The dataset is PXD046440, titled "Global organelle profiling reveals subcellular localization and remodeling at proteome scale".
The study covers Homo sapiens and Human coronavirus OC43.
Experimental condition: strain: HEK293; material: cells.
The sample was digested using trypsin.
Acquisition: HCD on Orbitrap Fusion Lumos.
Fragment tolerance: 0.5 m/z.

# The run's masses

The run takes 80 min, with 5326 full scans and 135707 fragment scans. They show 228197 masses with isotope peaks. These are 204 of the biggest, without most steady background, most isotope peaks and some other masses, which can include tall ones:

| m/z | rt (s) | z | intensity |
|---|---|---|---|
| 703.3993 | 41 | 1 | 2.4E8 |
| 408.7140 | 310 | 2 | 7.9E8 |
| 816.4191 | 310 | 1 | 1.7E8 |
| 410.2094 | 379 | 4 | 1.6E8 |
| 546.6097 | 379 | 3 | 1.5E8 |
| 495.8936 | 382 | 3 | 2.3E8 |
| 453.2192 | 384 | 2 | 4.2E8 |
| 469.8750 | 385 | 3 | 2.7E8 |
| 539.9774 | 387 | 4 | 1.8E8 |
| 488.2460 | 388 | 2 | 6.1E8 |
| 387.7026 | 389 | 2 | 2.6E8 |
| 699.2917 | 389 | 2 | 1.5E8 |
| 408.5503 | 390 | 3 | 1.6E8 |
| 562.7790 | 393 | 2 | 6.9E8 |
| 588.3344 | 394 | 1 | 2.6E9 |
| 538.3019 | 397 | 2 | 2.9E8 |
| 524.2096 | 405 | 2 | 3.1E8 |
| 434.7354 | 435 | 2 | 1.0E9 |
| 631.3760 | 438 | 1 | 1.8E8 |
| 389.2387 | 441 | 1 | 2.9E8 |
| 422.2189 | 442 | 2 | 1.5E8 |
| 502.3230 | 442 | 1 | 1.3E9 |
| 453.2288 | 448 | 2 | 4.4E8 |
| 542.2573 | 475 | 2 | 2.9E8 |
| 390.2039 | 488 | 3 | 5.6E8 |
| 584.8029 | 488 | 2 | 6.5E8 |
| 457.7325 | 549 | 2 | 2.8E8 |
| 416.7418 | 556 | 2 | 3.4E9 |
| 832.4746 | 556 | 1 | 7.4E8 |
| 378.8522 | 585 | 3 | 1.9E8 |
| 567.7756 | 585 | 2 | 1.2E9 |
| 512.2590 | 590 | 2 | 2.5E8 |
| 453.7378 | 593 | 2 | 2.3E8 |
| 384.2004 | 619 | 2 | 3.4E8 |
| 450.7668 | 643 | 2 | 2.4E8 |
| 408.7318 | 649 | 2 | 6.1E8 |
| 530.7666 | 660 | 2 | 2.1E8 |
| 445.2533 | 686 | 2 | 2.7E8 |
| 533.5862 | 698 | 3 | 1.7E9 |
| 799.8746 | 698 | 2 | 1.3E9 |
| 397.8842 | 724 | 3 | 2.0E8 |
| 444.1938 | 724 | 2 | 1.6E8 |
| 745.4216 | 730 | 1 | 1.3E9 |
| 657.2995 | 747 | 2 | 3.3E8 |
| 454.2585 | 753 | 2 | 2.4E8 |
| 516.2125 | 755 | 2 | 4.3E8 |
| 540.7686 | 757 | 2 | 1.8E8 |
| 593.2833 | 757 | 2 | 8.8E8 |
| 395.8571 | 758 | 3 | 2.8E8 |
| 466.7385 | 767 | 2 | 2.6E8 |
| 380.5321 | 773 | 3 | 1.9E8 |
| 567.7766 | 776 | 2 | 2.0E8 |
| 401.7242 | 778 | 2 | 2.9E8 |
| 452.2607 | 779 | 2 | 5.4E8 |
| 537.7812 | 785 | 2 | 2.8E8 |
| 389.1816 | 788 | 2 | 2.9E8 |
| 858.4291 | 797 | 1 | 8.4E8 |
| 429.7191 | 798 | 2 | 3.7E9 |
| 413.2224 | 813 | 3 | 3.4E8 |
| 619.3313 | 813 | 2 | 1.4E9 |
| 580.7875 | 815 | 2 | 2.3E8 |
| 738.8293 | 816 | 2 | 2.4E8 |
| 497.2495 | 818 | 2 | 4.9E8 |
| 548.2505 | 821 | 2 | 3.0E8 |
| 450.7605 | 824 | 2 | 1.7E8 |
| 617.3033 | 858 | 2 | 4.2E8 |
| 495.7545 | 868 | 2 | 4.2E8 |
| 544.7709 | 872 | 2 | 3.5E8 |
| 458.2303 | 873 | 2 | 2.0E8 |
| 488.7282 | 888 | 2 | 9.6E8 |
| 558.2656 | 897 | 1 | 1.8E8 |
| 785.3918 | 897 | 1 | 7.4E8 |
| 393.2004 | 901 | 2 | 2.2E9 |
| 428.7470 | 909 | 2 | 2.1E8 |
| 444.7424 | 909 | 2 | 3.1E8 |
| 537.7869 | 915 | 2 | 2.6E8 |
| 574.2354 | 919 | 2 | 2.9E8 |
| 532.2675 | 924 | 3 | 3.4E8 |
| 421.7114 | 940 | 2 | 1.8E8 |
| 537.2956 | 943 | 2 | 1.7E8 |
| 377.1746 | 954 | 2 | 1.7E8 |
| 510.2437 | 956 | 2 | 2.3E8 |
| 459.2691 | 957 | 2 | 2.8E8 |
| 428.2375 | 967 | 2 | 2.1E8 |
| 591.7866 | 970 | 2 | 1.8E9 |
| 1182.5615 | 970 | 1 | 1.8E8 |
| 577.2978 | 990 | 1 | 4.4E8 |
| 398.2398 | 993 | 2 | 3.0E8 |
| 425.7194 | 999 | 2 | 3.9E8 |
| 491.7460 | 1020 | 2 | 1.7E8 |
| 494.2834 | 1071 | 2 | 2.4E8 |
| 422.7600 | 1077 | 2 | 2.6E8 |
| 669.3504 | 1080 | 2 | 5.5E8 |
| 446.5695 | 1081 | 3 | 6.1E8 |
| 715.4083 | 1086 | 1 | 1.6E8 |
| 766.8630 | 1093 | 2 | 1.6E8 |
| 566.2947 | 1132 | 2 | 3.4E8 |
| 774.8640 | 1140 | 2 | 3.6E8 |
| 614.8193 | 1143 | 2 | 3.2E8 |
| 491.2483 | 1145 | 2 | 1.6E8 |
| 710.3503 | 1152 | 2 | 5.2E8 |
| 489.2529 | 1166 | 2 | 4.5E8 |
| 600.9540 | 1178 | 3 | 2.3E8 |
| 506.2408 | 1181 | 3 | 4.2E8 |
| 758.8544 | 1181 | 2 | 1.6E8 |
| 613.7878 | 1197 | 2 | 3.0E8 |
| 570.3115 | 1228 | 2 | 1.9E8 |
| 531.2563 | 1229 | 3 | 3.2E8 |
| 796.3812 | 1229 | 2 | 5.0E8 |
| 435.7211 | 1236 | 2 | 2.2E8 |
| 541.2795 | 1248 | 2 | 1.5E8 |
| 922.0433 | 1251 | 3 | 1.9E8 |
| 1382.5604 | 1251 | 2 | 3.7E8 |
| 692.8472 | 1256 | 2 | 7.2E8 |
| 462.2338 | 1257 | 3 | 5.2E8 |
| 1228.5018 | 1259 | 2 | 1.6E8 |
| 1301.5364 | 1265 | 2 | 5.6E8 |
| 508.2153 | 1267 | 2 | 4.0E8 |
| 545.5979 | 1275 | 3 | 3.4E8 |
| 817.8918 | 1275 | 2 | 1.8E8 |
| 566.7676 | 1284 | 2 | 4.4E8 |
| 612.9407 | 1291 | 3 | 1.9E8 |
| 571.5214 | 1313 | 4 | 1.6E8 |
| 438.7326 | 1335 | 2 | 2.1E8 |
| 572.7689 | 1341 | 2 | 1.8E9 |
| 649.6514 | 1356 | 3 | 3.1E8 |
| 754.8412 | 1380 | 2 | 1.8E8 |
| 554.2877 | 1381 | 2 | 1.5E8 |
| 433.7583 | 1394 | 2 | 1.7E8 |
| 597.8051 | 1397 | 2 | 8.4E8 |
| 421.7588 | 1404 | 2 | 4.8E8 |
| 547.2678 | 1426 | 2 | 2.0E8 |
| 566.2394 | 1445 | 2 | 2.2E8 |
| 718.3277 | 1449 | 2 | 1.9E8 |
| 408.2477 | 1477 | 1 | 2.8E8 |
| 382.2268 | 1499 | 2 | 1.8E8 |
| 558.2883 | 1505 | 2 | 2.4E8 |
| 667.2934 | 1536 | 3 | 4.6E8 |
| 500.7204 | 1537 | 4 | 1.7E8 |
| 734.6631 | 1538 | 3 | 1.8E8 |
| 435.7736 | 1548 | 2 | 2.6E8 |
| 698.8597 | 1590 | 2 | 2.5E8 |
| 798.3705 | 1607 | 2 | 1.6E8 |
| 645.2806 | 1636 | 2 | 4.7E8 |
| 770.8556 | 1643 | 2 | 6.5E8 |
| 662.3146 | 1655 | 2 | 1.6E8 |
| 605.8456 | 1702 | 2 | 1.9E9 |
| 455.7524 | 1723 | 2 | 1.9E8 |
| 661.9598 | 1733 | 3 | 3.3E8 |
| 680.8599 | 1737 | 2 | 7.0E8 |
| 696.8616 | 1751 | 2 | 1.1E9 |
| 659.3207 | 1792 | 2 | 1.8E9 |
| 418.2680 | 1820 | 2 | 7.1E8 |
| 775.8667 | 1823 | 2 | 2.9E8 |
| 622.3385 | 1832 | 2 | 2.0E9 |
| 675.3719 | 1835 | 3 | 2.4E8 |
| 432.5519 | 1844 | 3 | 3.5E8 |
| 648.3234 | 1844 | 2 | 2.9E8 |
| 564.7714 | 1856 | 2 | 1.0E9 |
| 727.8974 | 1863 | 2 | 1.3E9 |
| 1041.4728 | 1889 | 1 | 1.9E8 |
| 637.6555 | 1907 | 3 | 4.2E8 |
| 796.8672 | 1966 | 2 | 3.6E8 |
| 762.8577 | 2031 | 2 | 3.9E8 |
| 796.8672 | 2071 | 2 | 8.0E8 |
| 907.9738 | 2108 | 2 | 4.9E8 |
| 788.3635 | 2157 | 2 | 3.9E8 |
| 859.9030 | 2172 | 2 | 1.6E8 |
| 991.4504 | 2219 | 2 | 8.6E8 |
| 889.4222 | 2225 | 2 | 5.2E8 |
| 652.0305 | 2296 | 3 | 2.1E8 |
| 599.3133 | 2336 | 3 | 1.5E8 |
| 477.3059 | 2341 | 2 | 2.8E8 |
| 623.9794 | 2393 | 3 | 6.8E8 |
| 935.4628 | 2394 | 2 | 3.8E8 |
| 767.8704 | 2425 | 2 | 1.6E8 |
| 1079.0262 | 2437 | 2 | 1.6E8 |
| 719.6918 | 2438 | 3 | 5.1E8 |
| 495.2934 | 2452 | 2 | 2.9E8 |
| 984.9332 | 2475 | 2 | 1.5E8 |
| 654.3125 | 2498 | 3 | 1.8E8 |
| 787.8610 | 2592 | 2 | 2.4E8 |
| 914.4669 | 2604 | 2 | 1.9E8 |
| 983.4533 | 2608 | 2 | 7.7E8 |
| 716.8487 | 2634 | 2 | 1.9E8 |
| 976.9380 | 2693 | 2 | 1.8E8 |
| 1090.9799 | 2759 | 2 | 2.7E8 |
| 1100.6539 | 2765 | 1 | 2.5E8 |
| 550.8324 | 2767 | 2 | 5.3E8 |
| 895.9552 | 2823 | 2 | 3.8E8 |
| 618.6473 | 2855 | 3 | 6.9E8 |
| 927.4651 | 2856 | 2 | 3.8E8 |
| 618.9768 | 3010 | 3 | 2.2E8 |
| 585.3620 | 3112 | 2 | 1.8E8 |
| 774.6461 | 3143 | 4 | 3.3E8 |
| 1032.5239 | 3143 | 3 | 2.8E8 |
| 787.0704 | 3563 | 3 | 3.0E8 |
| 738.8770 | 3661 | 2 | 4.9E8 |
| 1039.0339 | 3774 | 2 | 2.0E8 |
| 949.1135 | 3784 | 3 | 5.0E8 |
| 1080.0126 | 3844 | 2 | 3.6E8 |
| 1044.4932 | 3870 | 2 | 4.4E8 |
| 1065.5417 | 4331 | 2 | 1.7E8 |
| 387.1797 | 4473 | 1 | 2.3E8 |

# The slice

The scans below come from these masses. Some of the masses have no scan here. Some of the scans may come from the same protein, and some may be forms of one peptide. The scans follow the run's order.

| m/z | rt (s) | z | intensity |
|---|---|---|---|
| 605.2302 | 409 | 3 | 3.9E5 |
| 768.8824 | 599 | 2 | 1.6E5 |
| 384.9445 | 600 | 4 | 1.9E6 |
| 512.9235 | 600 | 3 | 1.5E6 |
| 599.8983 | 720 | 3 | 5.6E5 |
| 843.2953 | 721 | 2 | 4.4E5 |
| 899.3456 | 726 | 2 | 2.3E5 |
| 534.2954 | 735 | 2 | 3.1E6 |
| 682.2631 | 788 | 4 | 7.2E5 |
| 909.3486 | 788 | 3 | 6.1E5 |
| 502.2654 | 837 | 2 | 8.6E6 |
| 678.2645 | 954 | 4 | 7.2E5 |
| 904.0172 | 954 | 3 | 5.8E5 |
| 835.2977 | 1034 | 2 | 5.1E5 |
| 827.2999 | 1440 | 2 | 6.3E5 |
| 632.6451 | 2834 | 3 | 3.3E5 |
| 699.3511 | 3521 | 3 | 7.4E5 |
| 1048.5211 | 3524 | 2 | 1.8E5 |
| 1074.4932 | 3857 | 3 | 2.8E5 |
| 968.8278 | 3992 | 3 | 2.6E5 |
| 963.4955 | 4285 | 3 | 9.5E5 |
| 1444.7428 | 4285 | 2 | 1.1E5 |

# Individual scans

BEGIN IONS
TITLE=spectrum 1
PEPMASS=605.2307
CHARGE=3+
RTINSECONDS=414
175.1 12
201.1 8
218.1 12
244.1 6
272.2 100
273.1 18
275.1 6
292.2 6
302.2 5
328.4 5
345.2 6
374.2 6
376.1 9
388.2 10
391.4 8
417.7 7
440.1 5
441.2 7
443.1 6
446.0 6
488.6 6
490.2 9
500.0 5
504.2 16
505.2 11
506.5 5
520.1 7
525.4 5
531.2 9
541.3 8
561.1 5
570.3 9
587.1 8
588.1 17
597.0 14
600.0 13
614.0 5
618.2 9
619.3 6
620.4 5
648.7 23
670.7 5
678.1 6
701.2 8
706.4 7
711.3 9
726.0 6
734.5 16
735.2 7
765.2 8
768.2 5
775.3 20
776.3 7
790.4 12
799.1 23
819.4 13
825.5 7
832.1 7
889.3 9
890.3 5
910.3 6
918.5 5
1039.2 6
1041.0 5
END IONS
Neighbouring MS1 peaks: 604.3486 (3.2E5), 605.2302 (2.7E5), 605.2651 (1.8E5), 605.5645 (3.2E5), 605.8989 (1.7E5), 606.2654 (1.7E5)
Peptide call: KDDGDSM[+15.9949]C[+57.0215]GGPGM[+15.9949]SDPR
Chance of being right: 99%
Lower-ranked matches: none close
Protein: CLIP-associating protein 2 (CLASP2, O75122)
Annotation: 175.1 = y1; 272.2 = y2; 678.1 = y6; 775.3 = y7; 889.3 = y9; 244.1 = b2; 531.2 = b5; 618.2 = b6; 765.2 = b7; 520.1 = b10++; 597.0 = b12++; 670.7 = b13++; 588.1 = b12-H2O++; 388.2 = y7++ or a4; 776.3 = y7 isotope; 890.3 = y9 isotope

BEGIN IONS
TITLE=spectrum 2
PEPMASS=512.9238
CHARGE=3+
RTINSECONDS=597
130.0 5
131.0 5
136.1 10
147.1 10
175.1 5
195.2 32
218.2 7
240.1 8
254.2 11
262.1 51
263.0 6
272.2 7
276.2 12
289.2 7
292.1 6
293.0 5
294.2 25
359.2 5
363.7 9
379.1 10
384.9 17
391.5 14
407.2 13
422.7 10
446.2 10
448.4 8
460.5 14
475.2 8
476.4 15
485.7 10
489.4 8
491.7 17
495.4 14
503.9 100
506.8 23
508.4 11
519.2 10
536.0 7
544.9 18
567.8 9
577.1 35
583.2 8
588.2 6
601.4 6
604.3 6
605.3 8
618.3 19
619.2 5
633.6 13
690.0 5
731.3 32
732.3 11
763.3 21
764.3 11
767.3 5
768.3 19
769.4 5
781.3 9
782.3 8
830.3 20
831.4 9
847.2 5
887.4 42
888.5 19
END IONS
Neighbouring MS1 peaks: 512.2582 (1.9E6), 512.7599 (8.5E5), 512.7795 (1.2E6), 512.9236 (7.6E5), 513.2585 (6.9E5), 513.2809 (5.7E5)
Peptide call: ASLLHSM[+15.9949]PTHSSPR
Chance of being right: 99%
Lower-ranked matches: none close
Protein: CLIP-associating protein 2 (CLASP2, O75122)
Annotation: 175.1 = y1; 359.2 = y3; 446.2 = y4; 583.2 = y5; 292.1 = y5++; 781.3 = y7; 391.5 = y7++; 508.4 = y9++; 577.1 = y10++; 690.0 = y12++; 460.5 = y12+++; 489.4 = y13+++; 262.1 = b5++; 254.2 = b3-H2O or y2-H2O; 379.1 = b7++ or y10-H2O+++; 422.7 = y11+++ or b12+++; 633.6 = y11++ or b12++

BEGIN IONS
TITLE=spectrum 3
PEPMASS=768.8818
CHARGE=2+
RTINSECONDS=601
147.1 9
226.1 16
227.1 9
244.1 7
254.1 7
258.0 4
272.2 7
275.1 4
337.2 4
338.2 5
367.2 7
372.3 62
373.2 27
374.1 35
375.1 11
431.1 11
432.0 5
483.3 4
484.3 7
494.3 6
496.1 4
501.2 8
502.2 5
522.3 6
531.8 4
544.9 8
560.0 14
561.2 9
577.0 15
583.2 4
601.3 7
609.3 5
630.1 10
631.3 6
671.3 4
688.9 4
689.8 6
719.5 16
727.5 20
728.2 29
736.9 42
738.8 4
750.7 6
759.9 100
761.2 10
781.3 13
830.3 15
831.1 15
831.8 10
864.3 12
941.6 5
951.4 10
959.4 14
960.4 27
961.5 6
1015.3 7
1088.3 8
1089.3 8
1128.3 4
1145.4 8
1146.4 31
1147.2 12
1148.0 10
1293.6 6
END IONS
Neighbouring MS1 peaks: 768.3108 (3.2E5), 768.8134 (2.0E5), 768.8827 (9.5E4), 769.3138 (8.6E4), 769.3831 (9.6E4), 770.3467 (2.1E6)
The same neutral mass as scan 2, in a different charge state and at about the same time. The peaks in common include scan 2's y5, y7, y10++ and y12++.
Peptide call: ASLLHSM[+15.9949]PTHSSPR
Chance of being right: 99%
Lower-ranked matches: none close
Protein: CLIP-associating protein 2 (CLASP2, O75122)
Annotation: 583.2 = y5; 781.3 = y7; 1015.3 = y9; 577.0 = y10++; 689.8 = y12++; 522.3 = b5; 609.3 = b6; 367.2 = b4-H2O; 244.1 = a3; 494.3 = a5; 759.9 = p-H2O++

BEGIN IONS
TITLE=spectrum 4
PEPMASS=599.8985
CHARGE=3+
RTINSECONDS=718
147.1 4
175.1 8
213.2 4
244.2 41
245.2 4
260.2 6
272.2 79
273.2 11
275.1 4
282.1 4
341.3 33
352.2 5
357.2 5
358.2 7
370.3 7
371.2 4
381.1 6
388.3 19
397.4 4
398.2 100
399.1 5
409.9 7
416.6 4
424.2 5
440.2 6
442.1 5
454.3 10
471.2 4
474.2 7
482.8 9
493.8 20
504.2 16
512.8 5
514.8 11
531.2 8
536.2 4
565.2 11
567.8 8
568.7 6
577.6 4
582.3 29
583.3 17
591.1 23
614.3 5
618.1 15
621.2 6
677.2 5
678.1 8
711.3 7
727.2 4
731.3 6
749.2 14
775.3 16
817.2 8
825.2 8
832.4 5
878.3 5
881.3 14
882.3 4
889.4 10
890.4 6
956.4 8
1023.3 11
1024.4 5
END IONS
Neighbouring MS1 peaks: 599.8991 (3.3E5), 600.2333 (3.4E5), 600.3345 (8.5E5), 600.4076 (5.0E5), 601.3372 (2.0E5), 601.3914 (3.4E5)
Relative to scan 1, this peptide measures about 16.00 Da lighter. Recurring here: that scan's b2, b5, b6, y1, y2, y7 and y9. Moved by the same mass: that scan's b7 to 749.2.
Peptide call: KDDGDSMC[+57.0215]GGPGM[+15.9949]SDPR
Chance of being right: 99%
Lower-ranked matches: none close
Protein: CLIP-associating protein 2 (CLASP2, O75122)
Annotation: 175.1 = y1; 272.2 = y2; 474.2 = y4; 621.2 = y5; 775.3 = y7; 388.3 = y7++; 832.4 = y8; 416.6 = y8++; 889.4 = y9; 591.1 = y11++; 244.2 = b2; 531.2 = b5; 618.1 = b6; 749.2 = b7; 1023.3 = b10; 398.2 = b4-H2O; 731.3 = b7-H2O; 890.4 = y9 isotope; 1024.4 = b10 isotope

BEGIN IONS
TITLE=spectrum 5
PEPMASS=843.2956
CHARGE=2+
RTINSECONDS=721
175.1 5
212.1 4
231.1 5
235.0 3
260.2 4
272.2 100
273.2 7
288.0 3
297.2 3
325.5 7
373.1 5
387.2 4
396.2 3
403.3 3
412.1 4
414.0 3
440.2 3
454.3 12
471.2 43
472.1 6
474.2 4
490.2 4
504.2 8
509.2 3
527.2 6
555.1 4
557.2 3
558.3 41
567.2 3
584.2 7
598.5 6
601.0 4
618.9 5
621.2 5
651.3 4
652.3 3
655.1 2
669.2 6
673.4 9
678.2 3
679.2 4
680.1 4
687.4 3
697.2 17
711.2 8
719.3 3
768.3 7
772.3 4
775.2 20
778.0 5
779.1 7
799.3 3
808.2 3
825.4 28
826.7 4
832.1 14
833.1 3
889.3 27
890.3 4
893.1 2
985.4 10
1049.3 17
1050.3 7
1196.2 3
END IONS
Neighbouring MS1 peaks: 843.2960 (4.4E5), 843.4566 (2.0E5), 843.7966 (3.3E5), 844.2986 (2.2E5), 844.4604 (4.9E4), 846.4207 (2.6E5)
Against scan 4, this peptide measures about 112.10 Da lighter. The peaks in common include that scan's y1, y2, y4, y5, y7, y8 and y9.
Peptide call: DDGDSM[+15.9949]C[+57.0215]GGPGM[+15.9949]SDPR
Chance of being right: 99%
Lower-ranked matches: none close
Protein: CLIP-associating protein 2 (CLASP2, O75122)
Annotation: 175.1 = y1; 272.2 = y2; 387.2 = y3; 474.2 = y4; 621.2 = y5; 678.2 = y6; 775.2 = y7; 832.1 = y8; 889.3 = y9; 1049.3 = y10; 231.1 = b2; 288.0 = b3; 490.2 = b5; 779.1 = b7-H2O; 893.1 = b9-H2O; 833.1 = y8 isotope; 890.3 = y9 isotope; 1050.3 = y10 isotope

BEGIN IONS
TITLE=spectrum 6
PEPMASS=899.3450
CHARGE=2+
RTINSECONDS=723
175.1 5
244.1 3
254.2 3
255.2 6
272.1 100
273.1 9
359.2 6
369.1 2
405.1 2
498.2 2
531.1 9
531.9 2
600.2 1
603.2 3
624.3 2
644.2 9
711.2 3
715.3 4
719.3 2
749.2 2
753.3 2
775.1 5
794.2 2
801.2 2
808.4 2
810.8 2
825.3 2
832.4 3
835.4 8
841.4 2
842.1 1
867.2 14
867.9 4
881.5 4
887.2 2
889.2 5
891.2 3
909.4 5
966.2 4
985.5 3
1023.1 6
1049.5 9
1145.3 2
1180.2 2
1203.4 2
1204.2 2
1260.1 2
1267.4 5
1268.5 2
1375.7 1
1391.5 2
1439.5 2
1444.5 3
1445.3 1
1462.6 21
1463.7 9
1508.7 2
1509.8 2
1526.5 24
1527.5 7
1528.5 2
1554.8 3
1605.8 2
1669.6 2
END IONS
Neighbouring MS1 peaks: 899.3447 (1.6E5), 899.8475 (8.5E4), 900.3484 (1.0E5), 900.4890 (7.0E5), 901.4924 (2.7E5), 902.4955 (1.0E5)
The same neutral mass as scan 4, in a different charge state and at about the same time. The peaks in common include that scan's b5, b7, b10, y1, y2, y7, y8 and y9.
Peptide call: KDDGDSMC[+57.0215]GGPGM[+15.9949]SDPR
Chance of being right: 99%
Lower-ranked matches: none close
Protein: CLIP-associating protein 2 (CLASP2, O75122)
Annotation: 175.1 = y1; 272.1 = y2; 775.1 = y7; 832.4 = y8; 889.2 = y9; 1049.5 = y10; 1267.4 = y12; 835.4 = y16++; 244.1 = b2; 359.2 = b3; 531.1 = b5; 749.2 = b7; 909.4 = b8; 966.2 = b9; 1023.1 = b10; 1526.5 = b15; 254.2 = y2-H2O; 255.2 = y2-NH3; 603.2 = y5-H2O; 711.2 = y14-H2O++; 891.2 = b8-H2O; 531.9 = b5 isotope; 1268.5 = y12 isotope; 1527.5 = b15 isotope

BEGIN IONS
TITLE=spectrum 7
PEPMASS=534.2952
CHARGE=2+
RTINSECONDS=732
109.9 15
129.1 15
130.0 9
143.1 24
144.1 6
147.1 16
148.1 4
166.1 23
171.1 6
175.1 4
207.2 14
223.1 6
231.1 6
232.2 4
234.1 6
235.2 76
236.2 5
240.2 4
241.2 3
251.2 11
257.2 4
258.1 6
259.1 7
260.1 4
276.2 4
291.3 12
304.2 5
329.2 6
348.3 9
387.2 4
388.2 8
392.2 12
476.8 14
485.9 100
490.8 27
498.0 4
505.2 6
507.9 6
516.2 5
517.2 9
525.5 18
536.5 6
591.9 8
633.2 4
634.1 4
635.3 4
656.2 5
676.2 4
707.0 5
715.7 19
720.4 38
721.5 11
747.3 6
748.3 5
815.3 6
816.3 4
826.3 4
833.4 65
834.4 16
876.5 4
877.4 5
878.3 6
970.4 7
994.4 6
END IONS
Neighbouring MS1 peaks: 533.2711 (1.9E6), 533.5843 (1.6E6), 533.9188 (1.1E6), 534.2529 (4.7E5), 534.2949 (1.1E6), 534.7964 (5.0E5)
Peptide call: PHLSQLTGSK
Chance of being right: 99%
Lower-ranked matches: none close
Protein: CLIP-associating protein 2 (CLASP2, O75122)
Annotation: 147.1 = y1; 234.1 = y2; 291.3 = y3; 392.2 = y4; 720.4 = y7; 833.4 = y8; 970.4 = y9; 485.9 = y9++; 235.2 = b2; 348.3 = b3; 129.1 = y1-H2O; 476.8 = y9-H2O++; 207.2 = a2; 525.5 = p-H2O++; 109.9 = imm H; 721.5 = y7 isotope

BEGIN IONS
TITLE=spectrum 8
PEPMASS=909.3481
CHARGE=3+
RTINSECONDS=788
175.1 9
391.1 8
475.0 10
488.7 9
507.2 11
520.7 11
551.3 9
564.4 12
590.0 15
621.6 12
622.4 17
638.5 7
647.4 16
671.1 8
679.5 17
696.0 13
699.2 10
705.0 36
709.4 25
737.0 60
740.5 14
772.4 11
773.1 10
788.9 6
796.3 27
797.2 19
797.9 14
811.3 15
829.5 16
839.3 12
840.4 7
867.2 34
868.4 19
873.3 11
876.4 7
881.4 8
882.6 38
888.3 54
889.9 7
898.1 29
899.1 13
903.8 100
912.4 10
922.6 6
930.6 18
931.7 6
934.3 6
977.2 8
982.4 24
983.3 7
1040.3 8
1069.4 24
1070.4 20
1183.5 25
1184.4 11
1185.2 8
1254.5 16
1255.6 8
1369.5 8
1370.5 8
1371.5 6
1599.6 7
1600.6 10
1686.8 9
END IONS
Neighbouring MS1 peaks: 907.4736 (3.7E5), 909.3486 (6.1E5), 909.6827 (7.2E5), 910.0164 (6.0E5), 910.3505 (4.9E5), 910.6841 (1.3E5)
Peptide call: RYESYGM[+15.9949]HSDDDANSDASSAC[+57.0215]SER
Chance of being right: 99%
Lower-ranked matches: none close
Protein: CLIP-associating protein 2 (CLASP2, O75122)
Annotation: 175.1 = y1; 391.1 = y3; 551.3 = y4; 622.4 = y5; 709.4 = y6; 796.3 = y7; 867.2 = y8; 982.4 = y9; 1069.4 = y10; 1183.5 = y11; 1254.5 = y12; 1369.5 = y13; 1599.6 = y15; 1686.8 = y16; 912.4 = y17++; 699.2 = b5; 1040.3 = b8; 520.7 = b8++; 564.4 = b9++; 679.5 = b11++; 737.0 = b12++; 772.4 = b13++; 829.5 = b14++; 873.3 = b15++; 930.6 = b16++; 977.2 = y18-H2O++; 868.4 = y8 isotope; 983.3 = y9 isotope; 1070.4 = y10 isotope; 1184.4 = y11 isotope; 1255.6 = y12 isotope; 1370.5 = y13 isotope

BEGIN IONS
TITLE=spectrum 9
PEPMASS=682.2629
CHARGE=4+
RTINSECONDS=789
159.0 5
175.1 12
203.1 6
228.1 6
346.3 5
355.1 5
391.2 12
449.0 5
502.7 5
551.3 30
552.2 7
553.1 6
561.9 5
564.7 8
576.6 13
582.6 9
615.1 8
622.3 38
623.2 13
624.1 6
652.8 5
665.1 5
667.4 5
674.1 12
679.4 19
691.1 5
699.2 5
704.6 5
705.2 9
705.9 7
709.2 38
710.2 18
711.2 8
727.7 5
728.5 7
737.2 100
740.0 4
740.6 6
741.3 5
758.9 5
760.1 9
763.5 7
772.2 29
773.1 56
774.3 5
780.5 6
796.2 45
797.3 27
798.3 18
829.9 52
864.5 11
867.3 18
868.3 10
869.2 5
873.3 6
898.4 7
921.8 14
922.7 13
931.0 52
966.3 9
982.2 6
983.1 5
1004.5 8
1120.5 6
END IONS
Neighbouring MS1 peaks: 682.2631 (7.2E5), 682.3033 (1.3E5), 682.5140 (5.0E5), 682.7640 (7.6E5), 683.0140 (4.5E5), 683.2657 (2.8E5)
The same neutral mass as scan 8, at another charge and at about the same time. The peaks in common include scan 8's y1, y3, y4, y5, y6, y7, y8 and y9.
Peptide call: RYESYGM[+15.9949]HSDDDANSDASSAC[+57.0215]SER
Chance of being right: 99%
Lower-ranked matches: none close
Protein: CLIP-associating protein 2 (CLASP2, O75122)
Annotation: 175.1 = y1; 391.2 = y3; 551.3 = y4; 622.3 = y5; 709.2 = y6; 355.1 = y6++; 796.2 = y7; 867.3 = y8; 982.2 = y9; 760.1 = y21+++; 699.2 = b5; 679.4 = b11++; 737.2 = b12++; 772.2 = b13++; 582.6 = b15+++; 966.3 = b17++; 727.7 = b12-H2O++; 921.8 = b16-NH3++ or b16-H2O++; 552.2 = y4 isotope; 623.2 = y5 isotope; 710.2 = y6 isotope; 797.3 = y7 isotope; 868.3 = y8 isotope; 983.1 = y9 isotope

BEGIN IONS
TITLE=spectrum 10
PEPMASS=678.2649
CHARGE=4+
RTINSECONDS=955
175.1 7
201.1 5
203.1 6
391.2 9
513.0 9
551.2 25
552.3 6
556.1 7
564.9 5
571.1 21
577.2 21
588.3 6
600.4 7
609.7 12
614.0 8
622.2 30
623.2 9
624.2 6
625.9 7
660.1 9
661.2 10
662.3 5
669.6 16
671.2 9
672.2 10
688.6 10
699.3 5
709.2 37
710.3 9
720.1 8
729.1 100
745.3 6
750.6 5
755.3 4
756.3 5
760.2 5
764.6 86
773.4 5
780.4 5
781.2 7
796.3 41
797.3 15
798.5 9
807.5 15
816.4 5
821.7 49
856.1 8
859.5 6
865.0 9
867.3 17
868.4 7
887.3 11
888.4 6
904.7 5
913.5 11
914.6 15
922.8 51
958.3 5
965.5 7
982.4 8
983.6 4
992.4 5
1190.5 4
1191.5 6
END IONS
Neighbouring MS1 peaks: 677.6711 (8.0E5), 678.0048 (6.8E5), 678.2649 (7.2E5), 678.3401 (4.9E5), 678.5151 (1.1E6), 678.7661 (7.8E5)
Against scan 8, this peptide measures about 15.99 Da lighter. Recurring here: scan 8's y1, y3, y4, y5, y6, y7, y8 and y9. Moved by the same mass, divided by the ion's charge: scan 8's b8++ to 513.0, b12++ to 729.1, b13++ to 764.6, b14++ to 821.7, b15++ to 865.0.
Peptide call: RYESYGMHSDDDANSDASSAC[+57.0215]SER
Chance of being right: 99%
Lower-ranked matches: none close
Protein: CLIP-associating protein 2 (CLASP2, O75122)
Annotation: 175.1 = y1; 391.2 = y3; 551.2 = y4; 622.2 = y5; 709.2 = y6; 796.3 = y7; 867.3 = y8; 982.4 = y9; 699.3 = b5; 756.3 = b6; 887.3 = b7; 513.0 = b8++; 729.1 = b12++; 764.6 = b13++; 821.7 = b14++; 865.0 = b15++; 577.2 = b15+++; 922.8 = b16++; 913.5 = b16-H2O++; 992.4 = b18-H2O++; 671.2 = b11++ or y19+++; 552.3 = y4 isotope; 623.2 = y5 isotope; 710.3 = y6 isotope; 797.3 = y7 isotope; 868.4 = y8 isotope; 888.4 = b7 isotope

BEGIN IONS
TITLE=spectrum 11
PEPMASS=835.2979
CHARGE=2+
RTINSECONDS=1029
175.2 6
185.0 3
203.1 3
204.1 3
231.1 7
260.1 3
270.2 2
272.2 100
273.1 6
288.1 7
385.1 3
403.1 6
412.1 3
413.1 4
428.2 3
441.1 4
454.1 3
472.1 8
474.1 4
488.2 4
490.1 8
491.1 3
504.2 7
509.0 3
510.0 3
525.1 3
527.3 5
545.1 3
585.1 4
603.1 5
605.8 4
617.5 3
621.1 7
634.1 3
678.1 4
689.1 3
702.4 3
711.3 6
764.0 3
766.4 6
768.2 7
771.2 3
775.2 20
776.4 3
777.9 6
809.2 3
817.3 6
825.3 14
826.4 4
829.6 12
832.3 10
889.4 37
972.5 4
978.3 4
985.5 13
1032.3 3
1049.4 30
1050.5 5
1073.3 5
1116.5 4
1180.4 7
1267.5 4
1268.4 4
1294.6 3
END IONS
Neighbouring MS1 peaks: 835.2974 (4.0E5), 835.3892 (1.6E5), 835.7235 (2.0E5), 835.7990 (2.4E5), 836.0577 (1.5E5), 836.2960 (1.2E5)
Compared with scan 5, the neutral mass is about 16.00 Da lighter. The peaks in common include that scan's b5, y1, y2, y4, y7, y8, y9 and y10.
Peptide call: DDGDSMC[+57.0215]GGPGM[+15.9949]SDPR
Chance of being right: 99%
Lower-ranked matches: none close
Protein: CLIP-associating protein 2 (CLASP2, O75122)
Annotation: 175.2 = y1; 272.2 = y2; 474.1 = y4; 775.2 = y7; 832.3 = y8; 889.4 = y9; 1049.4 = y10; 1180.4 = y11; 1267.5 = y12; 777.9 = y15++; 231.1 = b2; 288.1 = b3; 403.1 = b4; 490.1 = b5; 270.2 = b3-H2O; 385.1 = b4-H2O; 472.1 = b5-H2O; 603.1 = b6-H2O; 203.1 = a2; 260.1 = a3; 491.1 = b5 isotope; 776.4 = y7 isotope; 1050.5 = y10 isotope; 1268.4 = y12 isotope

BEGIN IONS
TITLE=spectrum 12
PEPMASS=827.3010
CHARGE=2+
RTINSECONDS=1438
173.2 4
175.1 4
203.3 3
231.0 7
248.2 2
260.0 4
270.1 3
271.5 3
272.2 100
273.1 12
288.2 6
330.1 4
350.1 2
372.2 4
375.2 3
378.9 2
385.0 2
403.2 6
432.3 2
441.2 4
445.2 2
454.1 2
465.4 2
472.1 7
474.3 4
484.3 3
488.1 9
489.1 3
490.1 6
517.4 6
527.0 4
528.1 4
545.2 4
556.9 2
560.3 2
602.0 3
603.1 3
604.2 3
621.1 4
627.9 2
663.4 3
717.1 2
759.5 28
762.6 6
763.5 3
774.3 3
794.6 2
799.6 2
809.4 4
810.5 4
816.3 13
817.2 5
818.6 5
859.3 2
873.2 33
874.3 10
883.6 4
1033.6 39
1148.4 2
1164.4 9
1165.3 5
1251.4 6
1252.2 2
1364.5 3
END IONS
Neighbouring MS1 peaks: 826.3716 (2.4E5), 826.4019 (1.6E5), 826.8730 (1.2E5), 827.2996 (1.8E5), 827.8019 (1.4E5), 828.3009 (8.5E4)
Compared with scan 11, this peptide measures about 15.99 Da lighter. Shared peaks include that scan's b2, b3, b4, b5, y1, y2 and y4. Shifted by that mass: that scan's y7 to 759.5, y8 to 816.3, y9 to 873.2, y10 to 1033.6, y11 to 1164.4.
Peptide call: DDGDSMC[+57.0215]GGPGMSDPR
Chance of being right: 99%
Lower-ranked matches: none close
Protein: CLIP-associating protein 2 (CLASP2, O75122)
Annotation: 175.1 = y1; 272.2 = y2; 474.3 = y4; 759.5 = y7; 816.3 = y8; 873.2 = y9; 1033.6 = y10; 517.4 = y10++; 1164.4 = y11; 1251.4 = y12; 231.0 = b2; 288.2 = b3; 403.2 = b4; 490.1 = b5; 621.1 = b6; 270.1 = b3-H2O; 385.0 = b4-H2O; 472.1 = b5-H2O; 603.1 = b6-H2O; 1364.5 = b14-H2O; 260.0 = a3; 375.2 = a4; 817.2 = y8 isotope; 874.3 = y9 isotope; 1165.3 = y11 isotope

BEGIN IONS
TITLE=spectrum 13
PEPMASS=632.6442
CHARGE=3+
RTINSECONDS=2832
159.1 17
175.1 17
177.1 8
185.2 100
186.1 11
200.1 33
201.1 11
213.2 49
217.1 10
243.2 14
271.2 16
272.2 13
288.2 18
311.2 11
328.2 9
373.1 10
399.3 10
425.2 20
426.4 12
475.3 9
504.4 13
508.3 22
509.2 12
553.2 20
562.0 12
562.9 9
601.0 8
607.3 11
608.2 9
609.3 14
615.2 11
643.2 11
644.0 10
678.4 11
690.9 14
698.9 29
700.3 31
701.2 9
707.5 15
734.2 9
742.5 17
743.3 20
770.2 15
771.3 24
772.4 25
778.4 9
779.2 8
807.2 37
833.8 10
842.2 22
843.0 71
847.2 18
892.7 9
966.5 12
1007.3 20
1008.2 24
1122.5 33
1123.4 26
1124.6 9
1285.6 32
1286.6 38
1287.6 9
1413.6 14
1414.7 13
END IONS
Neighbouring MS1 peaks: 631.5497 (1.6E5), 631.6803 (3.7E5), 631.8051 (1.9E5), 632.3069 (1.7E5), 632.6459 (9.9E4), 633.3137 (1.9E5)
Peptide call: LVAGAAQYDC[+57.0215]FFQHLR
Chance of being right: 99%
Lower-ranked matches: none close
Protein: CLIP-associating protein 2 (CLASP2, O75122)
Annotation: 175.1 = y1; 288.2 = y2; 425.2 = y3; 553.2 = y4; 700.3 = y5; 1007.3 = y7; 504.4 = y7++; 1122.5 = y8; 1285.6 = y9; 643.2 = y9++; 1413.6 = y10; 707.5 = y10++; 778.4 = y12++; 807.2 = y13++; 185.2 = a2; 213.2 = b2 or y3++; 562.0 = y8++ or y14+++; 701.2 = y5 isotope; 1123.4 = y8 isotope; 1414.7 = y10 isotope

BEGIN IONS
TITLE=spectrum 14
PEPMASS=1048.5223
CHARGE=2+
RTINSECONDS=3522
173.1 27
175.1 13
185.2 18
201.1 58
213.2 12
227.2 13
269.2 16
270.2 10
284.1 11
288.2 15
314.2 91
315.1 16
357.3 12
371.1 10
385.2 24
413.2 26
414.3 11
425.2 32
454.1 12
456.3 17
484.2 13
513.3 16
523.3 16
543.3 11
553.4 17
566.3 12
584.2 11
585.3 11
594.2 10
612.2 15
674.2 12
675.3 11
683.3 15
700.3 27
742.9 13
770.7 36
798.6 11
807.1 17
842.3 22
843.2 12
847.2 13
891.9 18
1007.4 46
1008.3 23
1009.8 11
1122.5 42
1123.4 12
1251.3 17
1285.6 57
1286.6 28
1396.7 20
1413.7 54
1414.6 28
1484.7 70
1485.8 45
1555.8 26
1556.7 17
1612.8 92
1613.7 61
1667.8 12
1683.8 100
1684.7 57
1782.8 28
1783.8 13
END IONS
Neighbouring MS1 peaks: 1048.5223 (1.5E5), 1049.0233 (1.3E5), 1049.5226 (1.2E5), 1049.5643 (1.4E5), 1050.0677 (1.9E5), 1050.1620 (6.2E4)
Against scan 13, this peptide measures about 200.12 Da heavier. Shared peaks include that scan's y3, y4, y5, y7, y8, y9, y10 and y13++. Shifted by that mass, divided by the ion's charge: that scan's y9++ to 742.9 (y11++ here).
Peptide call: SLLVAGAAQYDC[+57.0215]FFQHLR
Chance of being right: 99%
Lower-ranked matches: none close
Protein: CLIP-associating protein 2 (CLASP2, O75122)
Annotation: 175.1 = y1; 288.2 = y2; 425.2 = y3; 553.4 = y4; 700.3 = y5; 1007.4 = y7; 1122.5 = y8; 1285.6 = y9; 1413.7 = y10; 1484.7 = y11; 742.9 = y11++; 1555.8 = y12; 1612.8 = y13; 807.1 = y13++; 1683.8 = y14; 842.3 = y14++; 1782.8 = y15; 891.9 = y15++; 201.1 = b2; 314.2 = b3; 413.2 = b4; 484.2 = b5; 1396.7 = b13; 523.3 = b6-H2O; 173.1 = a2; 456.3 = a5; 513.3 = a6; 683.3 = b8 or y5-NH3; 1008.3 = y7 isotope; 1123.4 = y8 isotope; 1286.6 = y9 isotope; 1414.6 = y10 isotope; 1485.8 = y11 isotope; 1556.7 = y12 isotope; 1613.7 = y13 isotope; 1684.7 = y14 isotope; 1783.8 = y15 isotope

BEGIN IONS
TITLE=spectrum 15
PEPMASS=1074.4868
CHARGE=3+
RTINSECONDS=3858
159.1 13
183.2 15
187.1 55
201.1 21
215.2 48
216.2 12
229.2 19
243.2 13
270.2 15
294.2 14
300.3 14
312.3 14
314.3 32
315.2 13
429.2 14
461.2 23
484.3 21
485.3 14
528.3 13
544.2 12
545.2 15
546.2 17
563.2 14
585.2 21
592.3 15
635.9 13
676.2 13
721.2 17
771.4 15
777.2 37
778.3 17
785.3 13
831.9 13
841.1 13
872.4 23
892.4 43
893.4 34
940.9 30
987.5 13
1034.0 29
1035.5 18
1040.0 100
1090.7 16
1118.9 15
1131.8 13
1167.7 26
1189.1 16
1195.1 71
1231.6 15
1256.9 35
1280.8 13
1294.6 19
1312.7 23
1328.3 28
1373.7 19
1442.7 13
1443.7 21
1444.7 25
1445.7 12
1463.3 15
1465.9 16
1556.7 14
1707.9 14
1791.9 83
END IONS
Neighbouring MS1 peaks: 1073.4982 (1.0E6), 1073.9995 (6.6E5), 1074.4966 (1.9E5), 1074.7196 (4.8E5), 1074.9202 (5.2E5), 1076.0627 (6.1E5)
Peptide call: no confident match

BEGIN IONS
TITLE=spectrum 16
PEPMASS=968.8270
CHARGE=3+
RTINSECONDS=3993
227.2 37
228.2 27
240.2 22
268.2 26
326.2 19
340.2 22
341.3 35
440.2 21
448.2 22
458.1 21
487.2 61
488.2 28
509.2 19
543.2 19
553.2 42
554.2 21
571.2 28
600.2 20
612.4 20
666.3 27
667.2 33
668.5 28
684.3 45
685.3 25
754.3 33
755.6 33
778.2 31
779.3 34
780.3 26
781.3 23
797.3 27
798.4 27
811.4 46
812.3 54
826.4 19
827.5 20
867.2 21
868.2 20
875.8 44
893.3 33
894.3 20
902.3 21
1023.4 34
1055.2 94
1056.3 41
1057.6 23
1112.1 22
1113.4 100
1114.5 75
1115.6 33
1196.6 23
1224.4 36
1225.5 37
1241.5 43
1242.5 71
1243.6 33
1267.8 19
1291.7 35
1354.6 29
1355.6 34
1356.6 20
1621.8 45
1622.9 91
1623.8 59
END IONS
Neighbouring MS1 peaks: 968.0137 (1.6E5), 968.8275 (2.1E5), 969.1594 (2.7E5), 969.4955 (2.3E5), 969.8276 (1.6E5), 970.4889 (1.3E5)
Peptide call: ETLNLLLPEIM[+15.9949]PGLIQGYDNSESSVR
Chance of being right: 99%
Lower-ranked matches: none close
Protein: CLIP-associating protein 2 (CLASP2, O75122)
Annotation: 448.2 = y4; 778.2 = y7; 893.3 = y8; 1113.4 = y10; 1241.5 = y11; 1354.6 = y12; 1621.8 = y15; 811.4 = y15++; 458.1 = b4; 571.2 = b5; 684.3 = b6; 797.3 = b7; 1023.4 = b9; 440.2 = b4-H2O; 666.3 = b6-H2O; 1112.1 = b20-H2O++; 543.2 = a5; 1224.4 = y22++ or y11-NH3; 685.3 = b6 isotope; 894.3 = y8 isotope; 1114.5 = y10 isotope

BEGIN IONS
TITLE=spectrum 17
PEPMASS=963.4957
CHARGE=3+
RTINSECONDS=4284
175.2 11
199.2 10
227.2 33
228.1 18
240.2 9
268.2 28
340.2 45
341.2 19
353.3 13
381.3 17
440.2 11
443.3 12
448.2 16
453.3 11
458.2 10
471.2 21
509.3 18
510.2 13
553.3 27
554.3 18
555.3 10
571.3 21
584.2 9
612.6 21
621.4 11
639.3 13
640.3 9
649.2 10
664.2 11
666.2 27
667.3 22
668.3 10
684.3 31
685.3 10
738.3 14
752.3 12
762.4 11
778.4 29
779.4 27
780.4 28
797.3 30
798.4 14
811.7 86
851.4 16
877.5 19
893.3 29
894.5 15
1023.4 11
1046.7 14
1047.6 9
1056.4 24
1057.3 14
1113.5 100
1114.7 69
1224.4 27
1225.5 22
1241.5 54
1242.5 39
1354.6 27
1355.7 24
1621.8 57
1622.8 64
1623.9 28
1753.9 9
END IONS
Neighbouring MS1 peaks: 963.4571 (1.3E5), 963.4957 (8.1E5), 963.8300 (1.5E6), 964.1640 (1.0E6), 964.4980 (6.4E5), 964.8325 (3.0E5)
Against scan 16, this peptide measures about 15.99 Da lighter. The peaks in common include scan 16's y4, y7, y8, y10, y11, y12, y15 and y15++.
Peptide call: ETLNLLLPEIMPGLIQGYDNSESSVR
Chance of being right: 99%
Lower-ranked matches: none close
Protein: CLIP-associating protein 2 (CLASP2, O75122)
Annotation: 175.2 = y1; 448.2 = y4; 664.2 = y6; 778.4 = y7; 893.3 = y8; 1056.4 = y9; 1113.5 = y10; 1241.5 = y11; 621.4 = y11++; 1354.6 = y12; 1621.8 = y15; 811.7 = y15++; 1046.7 = y19++; 458.2 = b4; 571.3 = b5; 684.3 = b6; 797.3 = b7; 1023.4 = b9; 1224.4 = y11-NH3; 440.2 = b4-H2O; 553.3 = b5-H2O; 780.4 = b7-NH3; 685.3 = b6 isotope; 798.4 = b7 isotope; 1057.3 = y9 isotope; 1225.5 = y11-NH3 isotope; 1242.5 = y11 isotope; 1355.7 = y12 isotope; 1622.8 = y15 isotope

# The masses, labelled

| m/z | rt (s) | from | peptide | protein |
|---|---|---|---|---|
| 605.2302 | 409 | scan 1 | KDDGDSM[+15.9949]C[+57.0215]GGPGM[+15.9949]SDPR | CLASP2 |
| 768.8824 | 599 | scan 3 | ASLLHSM[+15.9949]PTHSSPR | CLASP2 |
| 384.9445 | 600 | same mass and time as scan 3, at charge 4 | ASLLHSM[+15.9949]PTHSSPR | CLASP2 |
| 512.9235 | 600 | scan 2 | ASLLHSM[+15.9949]PTHSSPR | CLASP2 |
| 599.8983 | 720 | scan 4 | KDDGDSMC[+57.0215]GGPGM[+15.9949]SDPR | CLASP2 |
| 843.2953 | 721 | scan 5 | DDGDSM[+15.9949]C[+57.0215]GGPGM[+15.9949]SDPR | CLASP2 |
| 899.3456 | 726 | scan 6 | KDDGDSMC[+57.0215]GGPGM[+15.9949]SDPR | CLASP2 |
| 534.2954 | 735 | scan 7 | PHLSQLTGSK | CLASP2 |
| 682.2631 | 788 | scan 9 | RYESYGM[+15.9949]HSDDDANSDASSAC[+57.0215]SER | CLASP2 |
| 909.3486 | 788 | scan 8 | RYESYGM[+15.9949]HSDDDANSDASSAC[+57.0215]SER | CLASP2 |
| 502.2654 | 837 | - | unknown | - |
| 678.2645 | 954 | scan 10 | RYESYGMHSDDDANSDASSAC[+57.0215]SER | CLASP2 |
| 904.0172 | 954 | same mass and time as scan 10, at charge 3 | RYESYGMHSDDDANSDASSAC[+57.0215]SER | CLASP2 |
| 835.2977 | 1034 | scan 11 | DDGDSMC[+57.0215]GGPGM[+15.9949]SDPR | CLASP2 |
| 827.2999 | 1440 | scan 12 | DDGDSMC[+57.0215]GGPGMSDPR | CLASP2 |
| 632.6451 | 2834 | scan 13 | LVAGAAQYDC[+57.0215]FFQHLR | CLASP2 |
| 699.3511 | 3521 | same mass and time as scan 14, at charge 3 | SLLVAGAAQYDC[+57.0215]FFQHLR | CLASP2 |
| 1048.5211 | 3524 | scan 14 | SLLVAGAAQYDC[+57.0215]FFQHLR | CLASP2 |
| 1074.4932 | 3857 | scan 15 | unknown | - |
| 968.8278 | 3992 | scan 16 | ETLNLLLPEIM[+15.9949]PGLIQGYDNSESSVR | CLASP2 |
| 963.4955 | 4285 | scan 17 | ETLNLLLPEIMPGLIQGYDNSESSVR | CLASP2 |
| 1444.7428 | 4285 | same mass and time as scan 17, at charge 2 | ETLNLLLPEIMPGLIQGYDNSESSVR | CLASP2 |

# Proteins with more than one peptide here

- Scans 1, 2, 3, 4, 5, 6, 7, 8, 9, 10, 11, 12, 13, 14, 16 and 17: 8 peptides of CLIP-associating protein 2 (CLASP2, O75122). These scans cover residues 118-135, 613-636, 969-985, 1002-1015, 1212-1237 and 1257-1266 of its 1294 residues.